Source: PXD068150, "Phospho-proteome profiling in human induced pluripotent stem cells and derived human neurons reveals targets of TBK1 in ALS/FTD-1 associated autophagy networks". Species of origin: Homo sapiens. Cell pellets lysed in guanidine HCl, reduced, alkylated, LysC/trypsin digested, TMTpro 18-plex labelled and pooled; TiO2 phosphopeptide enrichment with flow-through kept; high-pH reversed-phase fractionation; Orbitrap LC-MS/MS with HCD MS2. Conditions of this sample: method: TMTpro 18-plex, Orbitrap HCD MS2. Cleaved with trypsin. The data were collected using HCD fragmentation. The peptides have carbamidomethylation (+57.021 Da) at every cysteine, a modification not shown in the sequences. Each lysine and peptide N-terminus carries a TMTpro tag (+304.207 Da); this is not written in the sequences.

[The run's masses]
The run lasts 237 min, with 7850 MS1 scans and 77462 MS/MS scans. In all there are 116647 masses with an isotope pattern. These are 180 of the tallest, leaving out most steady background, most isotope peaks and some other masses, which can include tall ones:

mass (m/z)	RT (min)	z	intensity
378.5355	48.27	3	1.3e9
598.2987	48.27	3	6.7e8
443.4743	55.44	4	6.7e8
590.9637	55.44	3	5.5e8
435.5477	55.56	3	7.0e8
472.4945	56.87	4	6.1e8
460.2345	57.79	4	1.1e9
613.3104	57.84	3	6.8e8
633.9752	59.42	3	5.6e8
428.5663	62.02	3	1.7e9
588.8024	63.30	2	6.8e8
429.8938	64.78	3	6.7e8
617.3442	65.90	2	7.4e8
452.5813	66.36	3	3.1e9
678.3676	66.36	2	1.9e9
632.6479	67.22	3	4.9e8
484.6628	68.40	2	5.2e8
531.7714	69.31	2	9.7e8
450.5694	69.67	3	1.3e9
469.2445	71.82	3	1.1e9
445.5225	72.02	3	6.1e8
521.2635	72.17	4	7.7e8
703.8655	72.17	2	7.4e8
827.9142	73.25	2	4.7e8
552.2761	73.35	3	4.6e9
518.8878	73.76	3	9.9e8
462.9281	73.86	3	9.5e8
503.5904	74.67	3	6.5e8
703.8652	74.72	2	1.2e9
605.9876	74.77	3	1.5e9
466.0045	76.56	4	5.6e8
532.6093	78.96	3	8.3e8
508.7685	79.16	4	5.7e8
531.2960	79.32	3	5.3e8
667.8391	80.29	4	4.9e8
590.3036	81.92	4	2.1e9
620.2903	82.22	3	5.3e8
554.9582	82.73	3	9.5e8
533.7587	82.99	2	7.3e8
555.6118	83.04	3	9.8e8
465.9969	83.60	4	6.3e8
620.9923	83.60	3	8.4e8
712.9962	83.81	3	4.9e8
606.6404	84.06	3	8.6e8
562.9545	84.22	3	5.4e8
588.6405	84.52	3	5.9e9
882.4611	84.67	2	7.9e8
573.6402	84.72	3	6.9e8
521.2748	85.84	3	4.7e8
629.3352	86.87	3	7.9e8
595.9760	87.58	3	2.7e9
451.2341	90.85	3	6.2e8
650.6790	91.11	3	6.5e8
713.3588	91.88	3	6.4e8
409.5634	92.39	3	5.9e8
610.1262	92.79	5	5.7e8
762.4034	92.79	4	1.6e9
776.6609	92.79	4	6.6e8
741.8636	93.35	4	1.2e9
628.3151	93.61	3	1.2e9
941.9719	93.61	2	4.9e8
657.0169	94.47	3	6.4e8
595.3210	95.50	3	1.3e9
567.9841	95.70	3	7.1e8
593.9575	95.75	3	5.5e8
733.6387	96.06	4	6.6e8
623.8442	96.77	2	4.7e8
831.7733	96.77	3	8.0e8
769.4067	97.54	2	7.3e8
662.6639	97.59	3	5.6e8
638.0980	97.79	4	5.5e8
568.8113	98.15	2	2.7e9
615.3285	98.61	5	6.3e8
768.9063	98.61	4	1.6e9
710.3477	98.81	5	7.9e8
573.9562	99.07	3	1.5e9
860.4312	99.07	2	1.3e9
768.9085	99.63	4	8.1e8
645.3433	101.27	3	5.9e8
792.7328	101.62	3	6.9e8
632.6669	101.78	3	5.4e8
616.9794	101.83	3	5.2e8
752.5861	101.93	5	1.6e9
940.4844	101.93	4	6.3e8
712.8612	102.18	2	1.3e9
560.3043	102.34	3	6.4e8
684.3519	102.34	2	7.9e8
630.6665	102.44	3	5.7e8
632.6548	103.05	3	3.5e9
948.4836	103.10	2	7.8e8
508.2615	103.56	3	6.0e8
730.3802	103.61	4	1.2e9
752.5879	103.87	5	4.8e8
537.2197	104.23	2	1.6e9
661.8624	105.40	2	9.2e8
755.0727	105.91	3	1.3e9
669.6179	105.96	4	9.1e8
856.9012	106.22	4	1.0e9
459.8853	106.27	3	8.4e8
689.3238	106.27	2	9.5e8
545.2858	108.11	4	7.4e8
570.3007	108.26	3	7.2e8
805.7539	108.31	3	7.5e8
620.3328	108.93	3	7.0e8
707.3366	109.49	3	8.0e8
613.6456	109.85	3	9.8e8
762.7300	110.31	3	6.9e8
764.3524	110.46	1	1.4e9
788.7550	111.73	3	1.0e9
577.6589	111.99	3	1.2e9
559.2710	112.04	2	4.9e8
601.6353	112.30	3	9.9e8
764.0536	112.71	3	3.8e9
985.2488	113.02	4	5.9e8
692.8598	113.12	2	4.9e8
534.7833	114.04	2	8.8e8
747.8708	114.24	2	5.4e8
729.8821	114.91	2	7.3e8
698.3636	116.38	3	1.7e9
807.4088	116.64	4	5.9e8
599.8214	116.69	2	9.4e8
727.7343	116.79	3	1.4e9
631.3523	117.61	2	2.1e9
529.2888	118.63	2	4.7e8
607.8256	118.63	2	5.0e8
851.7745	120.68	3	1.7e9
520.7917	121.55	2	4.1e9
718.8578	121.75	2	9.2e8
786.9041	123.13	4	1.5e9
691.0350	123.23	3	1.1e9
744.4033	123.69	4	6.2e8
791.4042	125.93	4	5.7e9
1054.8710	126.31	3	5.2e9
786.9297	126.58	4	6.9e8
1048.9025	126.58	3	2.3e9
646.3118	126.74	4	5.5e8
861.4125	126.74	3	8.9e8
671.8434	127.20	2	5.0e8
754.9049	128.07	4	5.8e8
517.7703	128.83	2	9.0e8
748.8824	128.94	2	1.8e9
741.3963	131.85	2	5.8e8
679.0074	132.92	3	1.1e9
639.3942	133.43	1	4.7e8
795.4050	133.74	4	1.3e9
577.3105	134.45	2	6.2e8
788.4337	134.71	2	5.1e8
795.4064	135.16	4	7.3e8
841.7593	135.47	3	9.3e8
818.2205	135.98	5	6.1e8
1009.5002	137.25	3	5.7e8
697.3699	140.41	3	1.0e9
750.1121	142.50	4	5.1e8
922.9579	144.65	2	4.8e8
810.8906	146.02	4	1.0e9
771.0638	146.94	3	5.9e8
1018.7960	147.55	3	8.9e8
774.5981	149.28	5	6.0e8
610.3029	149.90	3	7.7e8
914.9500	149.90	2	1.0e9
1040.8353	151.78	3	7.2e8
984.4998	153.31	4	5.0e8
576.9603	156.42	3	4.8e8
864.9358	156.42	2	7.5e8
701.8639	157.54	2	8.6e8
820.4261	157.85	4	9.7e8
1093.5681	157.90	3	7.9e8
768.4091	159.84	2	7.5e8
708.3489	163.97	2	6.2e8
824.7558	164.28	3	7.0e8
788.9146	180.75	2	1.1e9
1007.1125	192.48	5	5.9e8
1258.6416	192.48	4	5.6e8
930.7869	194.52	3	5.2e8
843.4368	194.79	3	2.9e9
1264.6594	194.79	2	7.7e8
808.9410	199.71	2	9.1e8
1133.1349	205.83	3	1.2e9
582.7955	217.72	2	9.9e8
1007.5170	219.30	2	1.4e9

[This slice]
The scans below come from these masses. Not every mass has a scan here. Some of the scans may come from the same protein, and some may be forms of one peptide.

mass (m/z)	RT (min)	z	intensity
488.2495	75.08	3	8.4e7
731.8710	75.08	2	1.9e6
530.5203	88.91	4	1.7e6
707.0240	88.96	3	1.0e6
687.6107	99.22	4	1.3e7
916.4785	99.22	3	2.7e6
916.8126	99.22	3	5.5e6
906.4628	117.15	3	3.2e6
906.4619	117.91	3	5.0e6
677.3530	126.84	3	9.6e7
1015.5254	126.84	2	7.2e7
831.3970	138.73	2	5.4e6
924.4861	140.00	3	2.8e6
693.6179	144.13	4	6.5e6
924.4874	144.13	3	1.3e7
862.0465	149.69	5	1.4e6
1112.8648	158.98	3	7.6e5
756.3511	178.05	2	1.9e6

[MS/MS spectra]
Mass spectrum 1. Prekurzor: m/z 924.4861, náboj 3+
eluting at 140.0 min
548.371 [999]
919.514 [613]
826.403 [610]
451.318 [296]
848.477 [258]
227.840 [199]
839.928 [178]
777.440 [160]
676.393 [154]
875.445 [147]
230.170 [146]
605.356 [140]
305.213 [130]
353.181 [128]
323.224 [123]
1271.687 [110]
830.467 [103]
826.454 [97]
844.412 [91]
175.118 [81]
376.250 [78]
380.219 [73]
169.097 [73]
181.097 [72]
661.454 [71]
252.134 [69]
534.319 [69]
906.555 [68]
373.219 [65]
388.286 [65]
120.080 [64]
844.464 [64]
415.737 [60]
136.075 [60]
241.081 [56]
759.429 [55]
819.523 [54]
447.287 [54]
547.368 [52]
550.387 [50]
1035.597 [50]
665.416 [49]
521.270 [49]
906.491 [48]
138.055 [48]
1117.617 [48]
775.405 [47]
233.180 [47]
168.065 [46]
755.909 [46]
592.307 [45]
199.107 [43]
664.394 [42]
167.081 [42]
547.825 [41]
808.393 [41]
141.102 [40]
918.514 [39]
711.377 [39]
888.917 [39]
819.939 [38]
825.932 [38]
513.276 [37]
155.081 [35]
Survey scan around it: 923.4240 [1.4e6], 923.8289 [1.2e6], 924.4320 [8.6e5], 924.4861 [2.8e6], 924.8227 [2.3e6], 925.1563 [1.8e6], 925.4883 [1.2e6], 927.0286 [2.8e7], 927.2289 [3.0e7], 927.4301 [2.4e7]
Proposed sequence: AASAATAAPTAT[+79.9663]PAAQESGTIPK (very high, 98%)
Labelled peaks: y1 451.318, y2 548.371, y3 661.454, y5 819.523, y6 906.555, y7 1035.597, b1 376.250, b2 447.287, b3 534.319, b4 605.356, b5 676.393, b6 777.440, b7 848.477, b8 919.514, b10 1117.617, b6-H2O 759.429, b7-H2O 830.467, b12-H3PO4 1271.687, int. AP-CO 141.102, int. AP 169.097, int. PT-H2O 181.097, int. PT 199.107, whole tag 305.213

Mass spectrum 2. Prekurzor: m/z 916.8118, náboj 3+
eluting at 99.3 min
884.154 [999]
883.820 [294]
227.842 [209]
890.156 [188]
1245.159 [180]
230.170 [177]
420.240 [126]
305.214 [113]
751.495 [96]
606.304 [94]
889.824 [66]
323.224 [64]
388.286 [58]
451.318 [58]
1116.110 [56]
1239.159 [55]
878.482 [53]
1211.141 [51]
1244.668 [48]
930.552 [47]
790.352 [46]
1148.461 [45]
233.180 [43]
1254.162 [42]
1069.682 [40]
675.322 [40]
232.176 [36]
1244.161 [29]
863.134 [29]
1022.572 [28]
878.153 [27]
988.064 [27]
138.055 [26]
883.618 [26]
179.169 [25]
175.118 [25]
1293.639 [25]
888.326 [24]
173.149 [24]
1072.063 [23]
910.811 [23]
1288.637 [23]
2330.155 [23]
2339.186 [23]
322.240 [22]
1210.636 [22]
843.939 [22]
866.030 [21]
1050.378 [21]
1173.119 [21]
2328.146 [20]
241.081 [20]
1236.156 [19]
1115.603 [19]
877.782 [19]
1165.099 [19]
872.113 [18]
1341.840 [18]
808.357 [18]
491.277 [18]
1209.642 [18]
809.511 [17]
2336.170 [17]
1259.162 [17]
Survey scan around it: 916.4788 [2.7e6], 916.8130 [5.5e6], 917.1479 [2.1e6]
Proposed sequence: DADS[+79.9663]DENDKGEKK selected as M+1 (very high, 99%)
Labelled peaks: y1 451.318, y2 883.618, y4 1069.682, y5++ 751.495, y7++ 866.030, y8++ 930.552, y9++ 988.064, b1 420.240, b2 491.277, b3 606.304, b5 888.326, y10-H3PO4++ 1022.572, y12-H3PO4++ 1115.603, b4-H3PO4 675.322, b5-H3PO4 790.352, b8-H3PO4 1148.461, precursor-H3PO4+++ 883.820, whole tag 305.214, precursor-H3PO4+++ 13C 884.154, y12-H3PO4++ 13C 1116.110

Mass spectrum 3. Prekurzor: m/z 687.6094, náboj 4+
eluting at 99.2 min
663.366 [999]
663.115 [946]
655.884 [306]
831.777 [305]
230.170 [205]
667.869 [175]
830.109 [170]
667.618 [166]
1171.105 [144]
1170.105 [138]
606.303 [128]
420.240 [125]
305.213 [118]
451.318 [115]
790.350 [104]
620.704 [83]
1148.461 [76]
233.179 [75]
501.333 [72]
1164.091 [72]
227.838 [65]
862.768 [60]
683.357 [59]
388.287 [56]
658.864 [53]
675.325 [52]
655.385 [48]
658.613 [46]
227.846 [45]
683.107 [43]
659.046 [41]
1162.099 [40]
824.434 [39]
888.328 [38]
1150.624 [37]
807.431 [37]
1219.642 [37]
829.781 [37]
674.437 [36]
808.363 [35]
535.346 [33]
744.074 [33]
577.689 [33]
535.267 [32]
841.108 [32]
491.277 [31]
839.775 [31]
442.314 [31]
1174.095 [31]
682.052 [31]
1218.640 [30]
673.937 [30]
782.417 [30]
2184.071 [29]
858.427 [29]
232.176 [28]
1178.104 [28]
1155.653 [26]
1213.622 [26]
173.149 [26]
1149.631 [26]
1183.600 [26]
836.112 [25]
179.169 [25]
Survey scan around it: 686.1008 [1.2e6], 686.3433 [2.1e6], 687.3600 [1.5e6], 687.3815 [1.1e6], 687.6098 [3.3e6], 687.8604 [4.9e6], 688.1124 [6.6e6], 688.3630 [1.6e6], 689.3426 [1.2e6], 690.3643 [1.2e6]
Proposed sequence: DADS[+79.9663]DENDKGEKK (very high, 99%)
Labelled peaks: y1 451.318, y2++ 442.314, y4++ 535.346, y5+++ 501.333, y7+++ 577.689, y8+++ 620.704, y9+++ 659.046, b1 420.240, b2 491.277, b3 606.303, b5 888.328, b4-H3PO4 675.325, b5-H3PO4 790.350, b8-H3PO4 1148.461, precursor-H3PO4++++ 663.115, precursor-H2O++++ 683.107, precursor-NH3++++ 683.357, whole tag 305.213, precursor-H3PO4++++ 13C 663.366

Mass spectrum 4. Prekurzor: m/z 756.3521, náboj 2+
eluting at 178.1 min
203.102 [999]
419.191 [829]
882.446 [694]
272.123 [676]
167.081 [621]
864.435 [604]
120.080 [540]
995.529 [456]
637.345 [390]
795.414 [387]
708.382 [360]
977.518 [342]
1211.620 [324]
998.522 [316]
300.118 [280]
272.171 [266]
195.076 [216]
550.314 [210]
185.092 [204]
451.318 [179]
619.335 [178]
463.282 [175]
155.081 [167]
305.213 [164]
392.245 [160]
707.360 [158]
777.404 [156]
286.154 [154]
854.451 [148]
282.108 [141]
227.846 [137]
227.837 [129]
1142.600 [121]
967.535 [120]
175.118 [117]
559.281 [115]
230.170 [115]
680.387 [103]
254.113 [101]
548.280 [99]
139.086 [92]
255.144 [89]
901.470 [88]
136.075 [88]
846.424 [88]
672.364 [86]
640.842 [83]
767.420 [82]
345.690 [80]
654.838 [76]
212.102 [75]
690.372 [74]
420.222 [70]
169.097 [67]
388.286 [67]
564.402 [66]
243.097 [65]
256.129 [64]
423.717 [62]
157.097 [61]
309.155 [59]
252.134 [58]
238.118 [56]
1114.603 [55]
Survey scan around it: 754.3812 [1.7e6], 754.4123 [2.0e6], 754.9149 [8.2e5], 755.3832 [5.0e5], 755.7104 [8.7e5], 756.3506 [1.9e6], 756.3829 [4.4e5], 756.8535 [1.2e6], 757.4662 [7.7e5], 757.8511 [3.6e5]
Proposed sequence: SASSASSLFS[+79.9663]PS (very high, 99%)
Labelled peaks: y2 203.102, b1 392.245, b2 463.282, b3 550.314, b4 637.345, b5 708.382, b6 795.414, b7 882.446, b8 995.529, b9 1142.600, y2-H2O 185.092, y3-H3PO4 272.123, y4-H3PO4 419.191, b4-H2O 619.335, b5-H2O 690.372, b6-H2O 777.404, b7-H2O 864.435, b8-H2O 977.518, b10-H3PO4 1211.620, a5 680.387, a6 767.420, a7 854.451, a8 967.535, a9 1114.603, precursor-H3PO4++ 707.360, F immonium 120.080, whole tag 305.213

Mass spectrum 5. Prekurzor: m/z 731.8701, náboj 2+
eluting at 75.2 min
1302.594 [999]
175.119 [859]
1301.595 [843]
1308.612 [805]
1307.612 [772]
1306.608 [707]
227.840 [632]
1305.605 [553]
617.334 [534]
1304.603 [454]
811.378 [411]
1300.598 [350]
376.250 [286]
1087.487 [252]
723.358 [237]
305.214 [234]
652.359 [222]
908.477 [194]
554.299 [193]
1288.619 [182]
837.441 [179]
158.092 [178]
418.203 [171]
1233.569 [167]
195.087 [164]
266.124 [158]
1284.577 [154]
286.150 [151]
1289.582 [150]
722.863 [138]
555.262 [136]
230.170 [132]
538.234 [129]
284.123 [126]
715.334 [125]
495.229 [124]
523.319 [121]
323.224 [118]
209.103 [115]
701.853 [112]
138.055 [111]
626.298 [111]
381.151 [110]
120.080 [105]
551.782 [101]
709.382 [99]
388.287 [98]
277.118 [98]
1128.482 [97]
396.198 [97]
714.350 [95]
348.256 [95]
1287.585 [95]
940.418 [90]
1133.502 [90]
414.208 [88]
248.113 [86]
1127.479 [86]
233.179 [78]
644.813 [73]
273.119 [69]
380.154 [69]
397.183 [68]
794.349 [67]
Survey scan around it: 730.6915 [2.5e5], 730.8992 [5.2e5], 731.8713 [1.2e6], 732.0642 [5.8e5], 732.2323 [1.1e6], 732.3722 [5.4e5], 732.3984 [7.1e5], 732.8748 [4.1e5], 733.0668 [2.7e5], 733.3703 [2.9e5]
Proposed sequence: AFEGQAHGADR (very high, 99%)
Labelled peaks: y1 175.119, y4 418.203, y5 555.262, y6 626.298, y8 811.378, y9 940.418, y10 1087.487, b1 376.250, b2 523.319, b3 652.359, b4 709.382, b5 837.441, b6 908.477, b8++ 551.782, b10 1288.619, b10++ 644.813, y1-NH3 158.092, y2-NH3 273.119, y5-NH3 538.234, y8-NH3 794.349, y8-H2O++ 397.183, a1 348.256, precursor-H2O++ 722.863, precursor-NH3++ 723.358, int. AHG 266.124, int. HGAD 381.151, F immonium 120.080, whole tag 305.214

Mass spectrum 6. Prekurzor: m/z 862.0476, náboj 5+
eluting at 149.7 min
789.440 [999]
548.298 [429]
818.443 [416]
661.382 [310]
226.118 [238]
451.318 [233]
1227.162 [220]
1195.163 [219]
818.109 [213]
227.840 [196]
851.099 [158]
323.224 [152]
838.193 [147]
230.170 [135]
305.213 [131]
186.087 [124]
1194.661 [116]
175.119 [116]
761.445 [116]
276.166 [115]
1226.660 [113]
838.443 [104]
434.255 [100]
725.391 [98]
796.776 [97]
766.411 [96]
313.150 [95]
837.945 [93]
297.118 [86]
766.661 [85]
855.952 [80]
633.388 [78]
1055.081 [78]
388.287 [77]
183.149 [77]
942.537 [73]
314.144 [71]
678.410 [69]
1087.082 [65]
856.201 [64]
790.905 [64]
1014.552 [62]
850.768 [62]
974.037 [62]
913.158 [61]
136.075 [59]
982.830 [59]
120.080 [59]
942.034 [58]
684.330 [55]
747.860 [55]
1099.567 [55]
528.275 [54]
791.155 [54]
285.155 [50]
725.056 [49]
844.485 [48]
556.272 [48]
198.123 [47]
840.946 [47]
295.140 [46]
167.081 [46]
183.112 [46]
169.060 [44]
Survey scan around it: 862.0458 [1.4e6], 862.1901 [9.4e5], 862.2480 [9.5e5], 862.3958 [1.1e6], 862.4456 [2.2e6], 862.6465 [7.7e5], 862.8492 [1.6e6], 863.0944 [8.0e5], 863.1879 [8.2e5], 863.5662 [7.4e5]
Proposed sequence: ENLQPQSSGVQGQVPIS[+79.9663]PEPLQRPEM[+15.9949]LKEETR (low, 45%) or ENLQPQSS[+79.9663]GVQGQVPISPEPLQRPEM[+15.9949]LKEETR (very low, 20%) or ENLQPQS[+79.9663]SGVQGQVPISPEPLQRPEM[+15.9949]LKEETR (very low, 20%)
Labelled peaks under the best match: y1 175.119, y2 276.166, y7 1226.660, y13++ 974.037, y15++ 1087.082, y15+++ 725.056, y18+++ 850.768, b1 434.255, b2 548.298, b3 661.382, b4 789.440, b6 1014.552, y13-CH4SO++ 942.034, y15-CH4SO++ 1055.081, a3 633.388, a4 761.445, int. GVQ 285.155, int. PQS-H2O 295.140, int. PQS 313.150, int. QGQ 314.144, int. PQSSGV 556.272, whole tag 305.213, y15+++ 13C 725.391, y18+++ 13C 851.099, y13-CH4SO++ 13C 942.537

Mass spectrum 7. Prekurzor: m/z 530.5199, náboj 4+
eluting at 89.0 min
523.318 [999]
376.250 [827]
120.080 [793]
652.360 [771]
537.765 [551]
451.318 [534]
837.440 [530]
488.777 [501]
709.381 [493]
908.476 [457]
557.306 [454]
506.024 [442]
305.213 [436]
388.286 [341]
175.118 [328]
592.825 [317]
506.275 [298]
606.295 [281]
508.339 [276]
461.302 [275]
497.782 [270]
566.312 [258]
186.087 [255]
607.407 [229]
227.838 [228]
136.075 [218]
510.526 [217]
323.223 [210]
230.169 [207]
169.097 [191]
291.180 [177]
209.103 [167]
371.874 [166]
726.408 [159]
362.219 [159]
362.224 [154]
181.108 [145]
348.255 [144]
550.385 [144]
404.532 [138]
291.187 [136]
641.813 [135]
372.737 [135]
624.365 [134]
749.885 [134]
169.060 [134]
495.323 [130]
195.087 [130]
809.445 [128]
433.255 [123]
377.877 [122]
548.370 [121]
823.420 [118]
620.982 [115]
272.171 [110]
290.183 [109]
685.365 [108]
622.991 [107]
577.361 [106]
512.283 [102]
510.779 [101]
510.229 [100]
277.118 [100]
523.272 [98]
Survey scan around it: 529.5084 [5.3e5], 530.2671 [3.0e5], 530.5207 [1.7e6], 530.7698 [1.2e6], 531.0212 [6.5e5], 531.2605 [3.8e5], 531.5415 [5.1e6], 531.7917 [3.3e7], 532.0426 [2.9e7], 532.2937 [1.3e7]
Relative to scan 5, the neutral mass is about 656.32 Da heavier. Shared peaks include that scan's b1, b2, b3, b4, b5 and b6.
Proposed sequence: AFEGQAHGADRS[+79.9663]GK (very high, 99%)
Labelled peaks: y1 451.318, y2 508.339, y7++ 537.765, y8++ 606.295, y8+++ 404.532, y9++ 641.813, b1 376.250, b2 523.318, b3 652.360, b4 709.381, b5 837.440, b6 908.476, b7++ 523.272, y3-H3PO4 577.361, y7-H3PO4++ 488.777, y8-H3PO4++ 557.306, y9-H3PO4++ 592.825, y11-H3PO4++ 685.365, y12-H3PO4++ 749.885, y13-H3PO4++ 823.420, a1 348.255, a2 495.323, a3 624.365, a5 809.445, precursor-H3PO4++++ 506.024, int. AH-CO 181.108, int. GQ 186.087, int. HG 195.087, int. AH 209.103, int. FE 277.118, F immonium 120.080, whole tag 305.213, precursor-H3PO4++++ 13C 506.275

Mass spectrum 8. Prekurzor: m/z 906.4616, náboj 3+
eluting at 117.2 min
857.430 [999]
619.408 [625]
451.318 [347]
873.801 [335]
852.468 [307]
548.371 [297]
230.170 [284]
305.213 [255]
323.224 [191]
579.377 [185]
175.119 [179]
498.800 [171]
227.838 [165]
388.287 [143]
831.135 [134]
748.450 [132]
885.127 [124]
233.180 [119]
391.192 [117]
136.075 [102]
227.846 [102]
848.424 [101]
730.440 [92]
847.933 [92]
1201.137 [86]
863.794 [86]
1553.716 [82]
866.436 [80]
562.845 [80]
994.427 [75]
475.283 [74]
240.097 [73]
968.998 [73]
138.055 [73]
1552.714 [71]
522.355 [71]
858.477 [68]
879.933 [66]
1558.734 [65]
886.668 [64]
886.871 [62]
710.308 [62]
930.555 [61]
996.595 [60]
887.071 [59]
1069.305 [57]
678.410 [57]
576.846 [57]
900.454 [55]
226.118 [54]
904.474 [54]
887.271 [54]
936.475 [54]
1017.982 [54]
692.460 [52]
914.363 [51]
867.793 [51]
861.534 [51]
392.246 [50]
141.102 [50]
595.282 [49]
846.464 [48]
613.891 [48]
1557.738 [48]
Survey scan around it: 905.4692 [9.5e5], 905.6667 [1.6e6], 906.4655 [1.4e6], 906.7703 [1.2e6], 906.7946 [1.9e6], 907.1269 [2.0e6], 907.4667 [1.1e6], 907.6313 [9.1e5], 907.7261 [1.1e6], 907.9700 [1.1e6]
Proposed sequence: SGKDGVM[+15.9949]EM[+15.9949]NS[+79.9663]IEPAK (very high, 99%)
Labelled peaks: y1 451.318, y2 522.355, y3 619.408, y4 748.450, y5 861.534, b1 392.246, b4 996.595, b4++ 498.800, b6++ 576.846, y4-H2O 730.440, y6-H3PO4 930.555, b11-H3PO4++ 879.933, b12-H3PO4++ 936.475, precursor-H3PO4+++ 873.801, precursor-CH4SO+++ 885.127, precursor-H2O+++ 900.454, whole tag 305.213

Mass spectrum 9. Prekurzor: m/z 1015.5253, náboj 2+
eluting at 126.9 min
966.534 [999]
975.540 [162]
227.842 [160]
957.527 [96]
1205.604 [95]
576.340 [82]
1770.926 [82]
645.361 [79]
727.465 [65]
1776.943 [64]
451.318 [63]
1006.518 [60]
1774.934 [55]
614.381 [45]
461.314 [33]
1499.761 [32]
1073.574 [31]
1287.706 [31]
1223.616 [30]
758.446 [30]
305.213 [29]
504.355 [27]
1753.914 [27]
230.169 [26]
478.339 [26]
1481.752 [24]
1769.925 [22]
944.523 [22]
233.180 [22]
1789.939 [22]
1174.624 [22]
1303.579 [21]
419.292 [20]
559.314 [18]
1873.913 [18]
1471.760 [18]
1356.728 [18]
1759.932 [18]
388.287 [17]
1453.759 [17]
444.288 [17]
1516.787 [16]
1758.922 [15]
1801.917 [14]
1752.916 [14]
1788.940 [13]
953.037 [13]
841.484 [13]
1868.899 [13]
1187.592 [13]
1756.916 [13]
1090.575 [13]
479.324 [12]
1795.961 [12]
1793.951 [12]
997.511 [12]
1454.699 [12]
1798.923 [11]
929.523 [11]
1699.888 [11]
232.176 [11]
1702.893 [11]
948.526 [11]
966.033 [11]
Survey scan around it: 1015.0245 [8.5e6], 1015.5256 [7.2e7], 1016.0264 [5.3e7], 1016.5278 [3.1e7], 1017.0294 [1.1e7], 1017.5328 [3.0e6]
Proposed sequence: RDS[+79.9663]LTGSSDLYK (very high, 99%)
Labelled peaks: y1 451.318, y2 614.381, y3 727.465, y5 929.523, y7 1073.574, y8 1174.624, y9 1287.706, y10 1454.699, b1 461.314, b2 576.340, b9 1303.579, y10-H3PO4 1356.728, y11-H3PO4 1471.760, b2-NH3 559.314, b3-H3PO4 645.361, b4-H3PO4 758.446, b8-H3PO4 1090.575, b9-H3PO4 1205.604, b11-H3PO4 1481.752, precursor-H3PO4++ 966.534, precursor-H2O++ 1006.518, whole tag 305.213

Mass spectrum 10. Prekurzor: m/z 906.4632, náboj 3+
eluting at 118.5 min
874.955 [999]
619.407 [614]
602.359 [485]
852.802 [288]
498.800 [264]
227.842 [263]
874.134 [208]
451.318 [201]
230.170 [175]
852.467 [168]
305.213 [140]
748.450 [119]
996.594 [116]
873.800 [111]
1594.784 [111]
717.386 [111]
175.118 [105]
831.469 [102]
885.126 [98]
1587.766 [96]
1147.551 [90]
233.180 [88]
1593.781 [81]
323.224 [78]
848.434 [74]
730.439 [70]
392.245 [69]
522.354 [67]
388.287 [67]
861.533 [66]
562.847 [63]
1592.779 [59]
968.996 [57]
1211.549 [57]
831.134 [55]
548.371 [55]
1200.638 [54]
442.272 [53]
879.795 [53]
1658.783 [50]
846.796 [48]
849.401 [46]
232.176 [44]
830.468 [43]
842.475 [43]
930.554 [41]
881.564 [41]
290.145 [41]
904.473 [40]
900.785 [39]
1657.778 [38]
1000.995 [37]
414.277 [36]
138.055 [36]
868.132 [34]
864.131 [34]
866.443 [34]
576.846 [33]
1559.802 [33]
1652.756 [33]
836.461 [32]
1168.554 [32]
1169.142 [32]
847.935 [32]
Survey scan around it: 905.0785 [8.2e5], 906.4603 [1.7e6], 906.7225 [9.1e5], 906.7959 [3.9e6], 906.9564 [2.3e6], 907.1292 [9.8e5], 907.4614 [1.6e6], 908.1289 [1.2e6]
The same precursor as scan 8. Recurring here: that scan's b4, b4++, b6++, y1, y2, y3, y4 and y5.
Proposed sequence: SGKDGVM[+15.9949]EM[+15.9949]NS[+79.9663]IEPAK (very high, 99%)
Labelled peaks: y1 451.318, y2 522.354, y3 619.407, y4 748.450, y5 861.533, b1 392.245, b3 881.564, b4 996.594, b4++ 498.800, b6++ 576.846, y4-H2O 730.439, y6-H3PO4 930.554, y12-CH4SO 1657.778, b13-H3PO4++ 1000.995, precursor-H3PO4+++ 873.800, precursor-CH4SO+++ 885.126, precursor-NH3+++ 900.785, whole tag 305.213, precursor-H3PO4+++ 13C 874.134, y12-CH4SO 13C 1658.783

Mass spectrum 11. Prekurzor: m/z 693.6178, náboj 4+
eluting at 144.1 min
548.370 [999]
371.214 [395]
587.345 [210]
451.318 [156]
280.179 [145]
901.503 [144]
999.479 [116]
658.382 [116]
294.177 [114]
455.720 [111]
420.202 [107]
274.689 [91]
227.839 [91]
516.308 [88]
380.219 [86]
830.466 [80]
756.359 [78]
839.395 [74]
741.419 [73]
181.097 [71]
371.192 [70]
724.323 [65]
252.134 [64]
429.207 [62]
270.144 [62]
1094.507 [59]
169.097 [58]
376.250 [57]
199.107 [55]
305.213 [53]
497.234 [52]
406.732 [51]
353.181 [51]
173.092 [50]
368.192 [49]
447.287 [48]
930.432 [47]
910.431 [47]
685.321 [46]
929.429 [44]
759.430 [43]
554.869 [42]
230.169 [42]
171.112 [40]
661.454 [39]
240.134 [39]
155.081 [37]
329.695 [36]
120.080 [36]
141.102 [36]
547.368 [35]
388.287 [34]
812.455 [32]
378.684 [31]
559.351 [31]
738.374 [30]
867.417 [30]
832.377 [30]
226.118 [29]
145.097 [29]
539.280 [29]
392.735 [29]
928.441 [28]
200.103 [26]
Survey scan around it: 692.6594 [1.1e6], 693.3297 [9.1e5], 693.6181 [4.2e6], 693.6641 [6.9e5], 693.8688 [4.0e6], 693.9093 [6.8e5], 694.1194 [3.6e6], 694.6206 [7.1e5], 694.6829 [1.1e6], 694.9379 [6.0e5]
Same neutral mass as scan 1, at another charge, but 4 min later. A modification may sit on another residue here, which would move the fragments between the two sites. Shared peaks include that scan's b1, b2, y1, y2 and y3.
Proposed sequence: AAS[+79.9663]AATAAPTATPAAQESGTIPK (very high, 99%)
Labelled peaks: y1 451.318, y2 548.370, y2++ 274.689, y3 661.454, b1 376.250, b2 447.287, b4 685.321, b5 756.359, b7 928.441, b8 999.479, b3-H3PO4 516.308, b4-H3PO4 587.345, b5-H3PO4 658.382, b6-H3PO4 759.430, b6-H2O 839.395, b7-H3PO4 830.466, b7-H2O 910.431, b8-H3PO4 901.503, int. AP-CO 141.102, int. AT-CO 145.097, int. AT-H2O 155.081, int. AP 169.097, int. PT-CO 171.112, int. AT 173.092, int. PT-H2O 181.097, int. PT 199.107, int. AQ 200.103, int. AAP 240.134, int. APT-H2O 252.134, int. APT 270.144, int. PAAQ 368.192, int. PTAT 371.192, int. PAAQE 497.234, int. PTATPA 539.280, whole tag 305.213

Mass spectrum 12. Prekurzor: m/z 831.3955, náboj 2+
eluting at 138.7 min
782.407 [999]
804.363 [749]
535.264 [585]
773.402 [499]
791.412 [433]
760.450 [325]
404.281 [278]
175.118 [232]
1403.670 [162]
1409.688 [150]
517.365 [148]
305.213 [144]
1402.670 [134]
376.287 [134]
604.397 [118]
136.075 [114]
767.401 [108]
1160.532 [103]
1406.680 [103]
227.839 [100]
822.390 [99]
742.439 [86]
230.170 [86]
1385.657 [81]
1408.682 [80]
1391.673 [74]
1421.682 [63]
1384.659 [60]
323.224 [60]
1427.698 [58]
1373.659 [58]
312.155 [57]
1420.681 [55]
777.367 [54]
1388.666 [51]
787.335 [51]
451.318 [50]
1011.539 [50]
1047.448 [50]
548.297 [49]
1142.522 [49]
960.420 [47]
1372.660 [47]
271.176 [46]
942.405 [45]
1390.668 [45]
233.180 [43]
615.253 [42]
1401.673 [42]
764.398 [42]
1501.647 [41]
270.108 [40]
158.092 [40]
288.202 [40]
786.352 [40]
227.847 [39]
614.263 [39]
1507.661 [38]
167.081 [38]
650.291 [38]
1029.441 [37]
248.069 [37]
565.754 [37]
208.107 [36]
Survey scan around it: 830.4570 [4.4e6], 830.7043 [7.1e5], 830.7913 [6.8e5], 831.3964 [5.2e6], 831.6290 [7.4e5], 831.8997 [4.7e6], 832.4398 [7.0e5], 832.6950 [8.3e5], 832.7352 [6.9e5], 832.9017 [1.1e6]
Proposed sequence: VLSSS[+79.9663]PGDSCLR (high, 90%) or VLSS[+79.9663]SPGDSCLR (very low, 10%)
Labelled peaks under the best match: y1 175.118, y2 288.202, y4 535.264, y5 650.291, y7 804.363, b1 404.281, b2 517.365, b3 604.397, y1-NH3 158.092, y2-NH3 271.176, y7-H2O 786.352, y7-NH3 787.335, y9-H3PO4 960.420, y10-H3PO4 1047.448, y11-H3PO4 1160.532, b5-H3PO4 760.450, a1 376.287, precursor-H3PO4++ 782.407, precursor-H2O++ 822.390, int. SC 248.069, int. PGD 270.108, whole tag 305.213

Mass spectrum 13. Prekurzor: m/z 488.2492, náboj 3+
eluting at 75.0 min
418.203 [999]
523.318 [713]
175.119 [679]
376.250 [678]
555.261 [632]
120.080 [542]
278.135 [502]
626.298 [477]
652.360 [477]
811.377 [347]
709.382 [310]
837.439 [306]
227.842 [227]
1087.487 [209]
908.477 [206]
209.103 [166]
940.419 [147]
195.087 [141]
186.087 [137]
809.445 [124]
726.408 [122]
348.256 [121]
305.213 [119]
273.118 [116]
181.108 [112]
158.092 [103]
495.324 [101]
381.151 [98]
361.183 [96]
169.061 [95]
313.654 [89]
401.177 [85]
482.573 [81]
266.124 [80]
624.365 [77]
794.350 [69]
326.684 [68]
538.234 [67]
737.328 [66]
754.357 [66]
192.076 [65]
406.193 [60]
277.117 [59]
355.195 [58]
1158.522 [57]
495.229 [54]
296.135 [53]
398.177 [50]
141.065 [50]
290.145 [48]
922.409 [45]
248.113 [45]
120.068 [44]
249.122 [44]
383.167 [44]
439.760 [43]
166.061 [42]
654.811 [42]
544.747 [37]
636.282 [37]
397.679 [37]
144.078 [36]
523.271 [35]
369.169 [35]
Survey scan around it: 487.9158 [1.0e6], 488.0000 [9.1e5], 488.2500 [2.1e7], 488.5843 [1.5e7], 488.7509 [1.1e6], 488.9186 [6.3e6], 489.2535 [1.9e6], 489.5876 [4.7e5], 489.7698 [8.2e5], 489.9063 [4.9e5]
Same neutral mass as scan 5, at another charge and at about the same time. Shared peaks include scan 5's b6, y1, y4, y5, y6, y8, y9 and y10.
Proposed sequence: AFEGQAHGADR (very high, 99%)
Labelled peaks: y1 175.119, y2 290.145, y3 361.183, y4 418.203, y5 555.261, y5++ 278.135, y6 626.298, y6++ 313.654, y7 754.357, y8 811.377, y8++ 406.193, y9 940.419, y10 1087.487, b1 376.250, b2 523.318, b3 652.360, b4 709.382, b5 837.439, b6 908.477, b7++ 523.271, y1-NH3 158.092, y2-NH3 273.118, y4-NH3 401.177, y5-NH3 538.234, y7-NH3 737.328, y7-NH3++ 369.169, y8-NH3 794.350, y8-NH3++ 397.679, y9-H2O 922.409, a1 348.256, a2 495.324, a3 624.365, a5 809.445, precursor-NH3+++ 482.573, int. AH-CO 181.108, int. GQ 186.087, int. HG 195.087, int. AH 209.103, int. FE-CO 249.122, int. AHG 266.124, int. FE 277.117, int. HGAD 381.151, F immonium 120.080, whole tag 305.213

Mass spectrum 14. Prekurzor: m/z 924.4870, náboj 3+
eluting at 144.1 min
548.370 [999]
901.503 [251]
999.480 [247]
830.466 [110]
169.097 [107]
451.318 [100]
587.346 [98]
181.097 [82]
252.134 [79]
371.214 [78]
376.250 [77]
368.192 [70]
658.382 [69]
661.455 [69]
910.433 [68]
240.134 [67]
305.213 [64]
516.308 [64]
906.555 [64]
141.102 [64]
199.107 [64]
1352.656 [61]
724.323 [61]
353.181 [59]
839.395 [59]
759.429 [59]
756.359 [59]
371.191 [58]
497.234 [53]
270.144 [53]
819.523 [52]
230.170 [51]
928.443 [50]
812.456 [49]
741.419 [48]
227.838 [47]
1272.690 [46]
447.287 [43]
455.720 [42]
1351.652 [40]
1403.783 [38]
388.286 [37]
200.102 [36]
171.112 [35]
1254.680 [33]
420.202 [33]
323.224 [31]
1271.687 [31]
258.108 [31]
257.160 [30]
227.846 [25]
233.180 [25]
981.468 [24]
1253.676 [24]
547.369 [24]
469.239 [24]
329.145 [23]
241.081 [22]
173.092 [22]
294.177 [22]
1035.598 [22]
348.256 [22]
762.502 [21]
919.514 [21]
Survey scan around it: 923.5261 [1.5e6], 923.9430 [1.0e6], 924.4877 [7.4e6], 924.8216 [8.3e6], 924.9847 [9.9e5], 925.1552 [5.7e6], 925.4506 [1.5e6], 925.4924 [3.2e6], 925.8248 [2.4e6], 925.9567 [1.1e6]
The same precursor as scan 1, but 4 min later. A modification may sit on another residue here, which would move the fragments between the two sites. Recurring here: that scan's b1, b2, y1, y2, y3, y5, y6 and y7.
Proposed sequence: AAS[+79.9663]AATAAPTATPAAQESGTIPK (very high, 99%)
Labelled peaks: y1 451.318, y2 548.370, y3 661.455, y4 762.502, y5 819.523, y6 906.555, y7 1035.598, b1 376.250, b2 447.287, b5 756.359, b7 928.443, b8 999.480, b3-H3PO4 516.308, b4-H3PO4 587.346, b5-H3PO4 658.382, b6-H3PO4 759.429, b6-H2O 839.395, b7-H3PO4 830.466, b7-H2O 910.433, b8-H3PO4 901.503, b8-H2O 981.468, b12-H3PO4 1271.687, b12-H2O 1351.652, a1 348.256, int. AP-CO 141.102, int. AP 169.097, int. PT-CO 171.112, int. AT 173.092, int. PT-H2O 181.097, int. PT 199.107, int. AQ 200.102, int. AAP 240.134, int. APT-H2O 252.134, int. QE 258.108, int. APT 270.144, int. AQE 329.145, int. PAAQ 368.192, int. PTAT 371.191, int. PAAQE 497.234, whole tag 305.213, b12-H3PO4 13C 1272.690, b12-H2O 13C 1352.656

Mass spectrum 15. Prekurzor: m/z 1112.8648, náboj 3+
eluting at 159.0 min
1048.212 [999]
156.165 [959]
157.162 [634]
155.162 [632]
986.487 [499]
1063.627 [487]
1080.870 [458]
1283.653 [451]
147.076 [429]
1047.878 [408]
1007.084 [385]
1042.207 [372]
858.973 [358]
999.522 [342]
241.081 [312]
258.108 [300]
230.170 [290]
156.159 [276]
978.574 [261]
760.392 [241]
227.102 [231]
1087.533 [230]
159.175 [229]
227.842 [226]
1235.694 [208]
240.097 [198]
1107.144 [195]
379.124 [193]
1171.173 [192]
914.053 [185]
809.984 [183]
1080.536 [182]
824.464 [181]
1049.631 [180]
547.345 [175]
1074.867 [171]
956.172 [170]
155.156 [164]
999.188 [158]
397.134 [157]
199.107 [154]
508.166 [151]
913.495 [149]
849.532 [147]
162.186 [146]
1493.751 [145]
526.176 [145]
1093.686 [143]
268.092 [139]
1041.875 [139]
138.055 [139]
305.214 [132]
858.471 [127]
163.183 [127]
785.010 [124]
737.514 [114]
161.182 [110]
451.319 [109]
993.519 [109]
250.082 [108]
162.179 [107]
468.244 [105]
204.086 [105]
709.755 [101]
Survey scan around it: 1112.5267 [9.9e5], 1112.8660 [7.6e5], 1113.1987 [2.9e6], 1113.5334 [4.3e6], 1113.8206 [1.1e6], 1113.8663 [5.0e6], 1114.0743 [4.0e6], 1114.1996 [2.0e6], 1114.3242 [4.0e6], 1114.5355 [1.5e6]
Proposed sequence: no reliable match

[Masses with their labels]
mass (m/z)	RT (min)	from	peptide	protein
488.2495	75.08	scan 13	AFEGQAHGADR	SLC2A3 (or a close relative)
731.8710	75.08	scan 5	AFEGQAHGADR	SLC2A3 (or a close relative)
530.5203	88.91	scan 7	AFEGQAHGADRS[+79.9663]GK	SLC2A3 (or a close relative)
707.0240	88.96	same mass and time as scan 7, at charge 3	AFEGQAHGADRS[+79.9663]GK	SLC2A3 (or a close relative)
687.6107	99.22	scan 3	DADS[+79.9663]DENDKGEKK	PUM1
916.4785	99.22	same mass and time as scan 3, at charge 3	DADS[+79.9663]DENDKGEKK	PUM1
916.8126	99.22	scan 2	DADS[+79.9663]DENDKGEKK selected as M+1	PUM1
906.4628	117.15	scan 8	SGKDGVM[+15.9949]EM[+15.9949]NS[+79.9663]IEPAK	SLC2A3
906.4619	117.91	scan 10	SGKDGVM[+15.9949]EM[+15.9949]NS[+79.9663]IEPAK	SLC2A3
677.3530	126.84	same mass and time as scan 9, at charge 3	RDS[+79.9663]LTGSSDLYK	PUM1
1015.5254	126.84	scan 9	RDS[+79.9663]LTGSSDLYK	PUM1
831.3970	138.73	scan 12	VLSSS[+79.9663]PGDSCLR (site uncertain)	PUM1
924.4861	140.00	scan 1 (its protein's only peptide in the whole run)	AASAATAAPTAT[+79.9663]PAAQESGTIPK	AGPS (rests on one peptide)
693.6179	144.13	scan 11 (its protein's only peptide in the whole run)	AAS[+79.9663]AATAAPTATPAAQESGTIPK	AGPS (rests on one peptide)
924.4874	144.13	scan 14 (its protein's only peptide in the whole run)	AAS[+79.9663]AATAAPTATPAAQESGTIPK	AGPS (rests on one peptide)
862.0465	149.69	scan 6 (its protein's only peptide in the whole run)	ENLQPQSSGVQGQVPIS[+79.9663]PEPLQRPEM[+15.9949]LKEETR (site uncertain)	CUEDC2 (rests on one peptide)
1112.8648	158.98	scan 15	unassigned	-
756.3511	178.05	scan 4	SASSASSLFS[+79.9663]PS	PUM1

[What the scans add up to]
- Scans 2, 3, 4, 9 and 12: 4 peptides of Pumilio homolog 1 (PUM1, Q14671). These scans cover residues 225-236, 244-256, 707-718 and 797-808 of its 1186 residues.
- Scans 5, 7, 8, 10 and 13: 3 peptides of Solute carrier family 2, facilitated glucose transporter member 3 (SLC2A3, P11169). These scans cover residues 464-490 of its 496 residues. 2 of the peptides could also come from a close relative.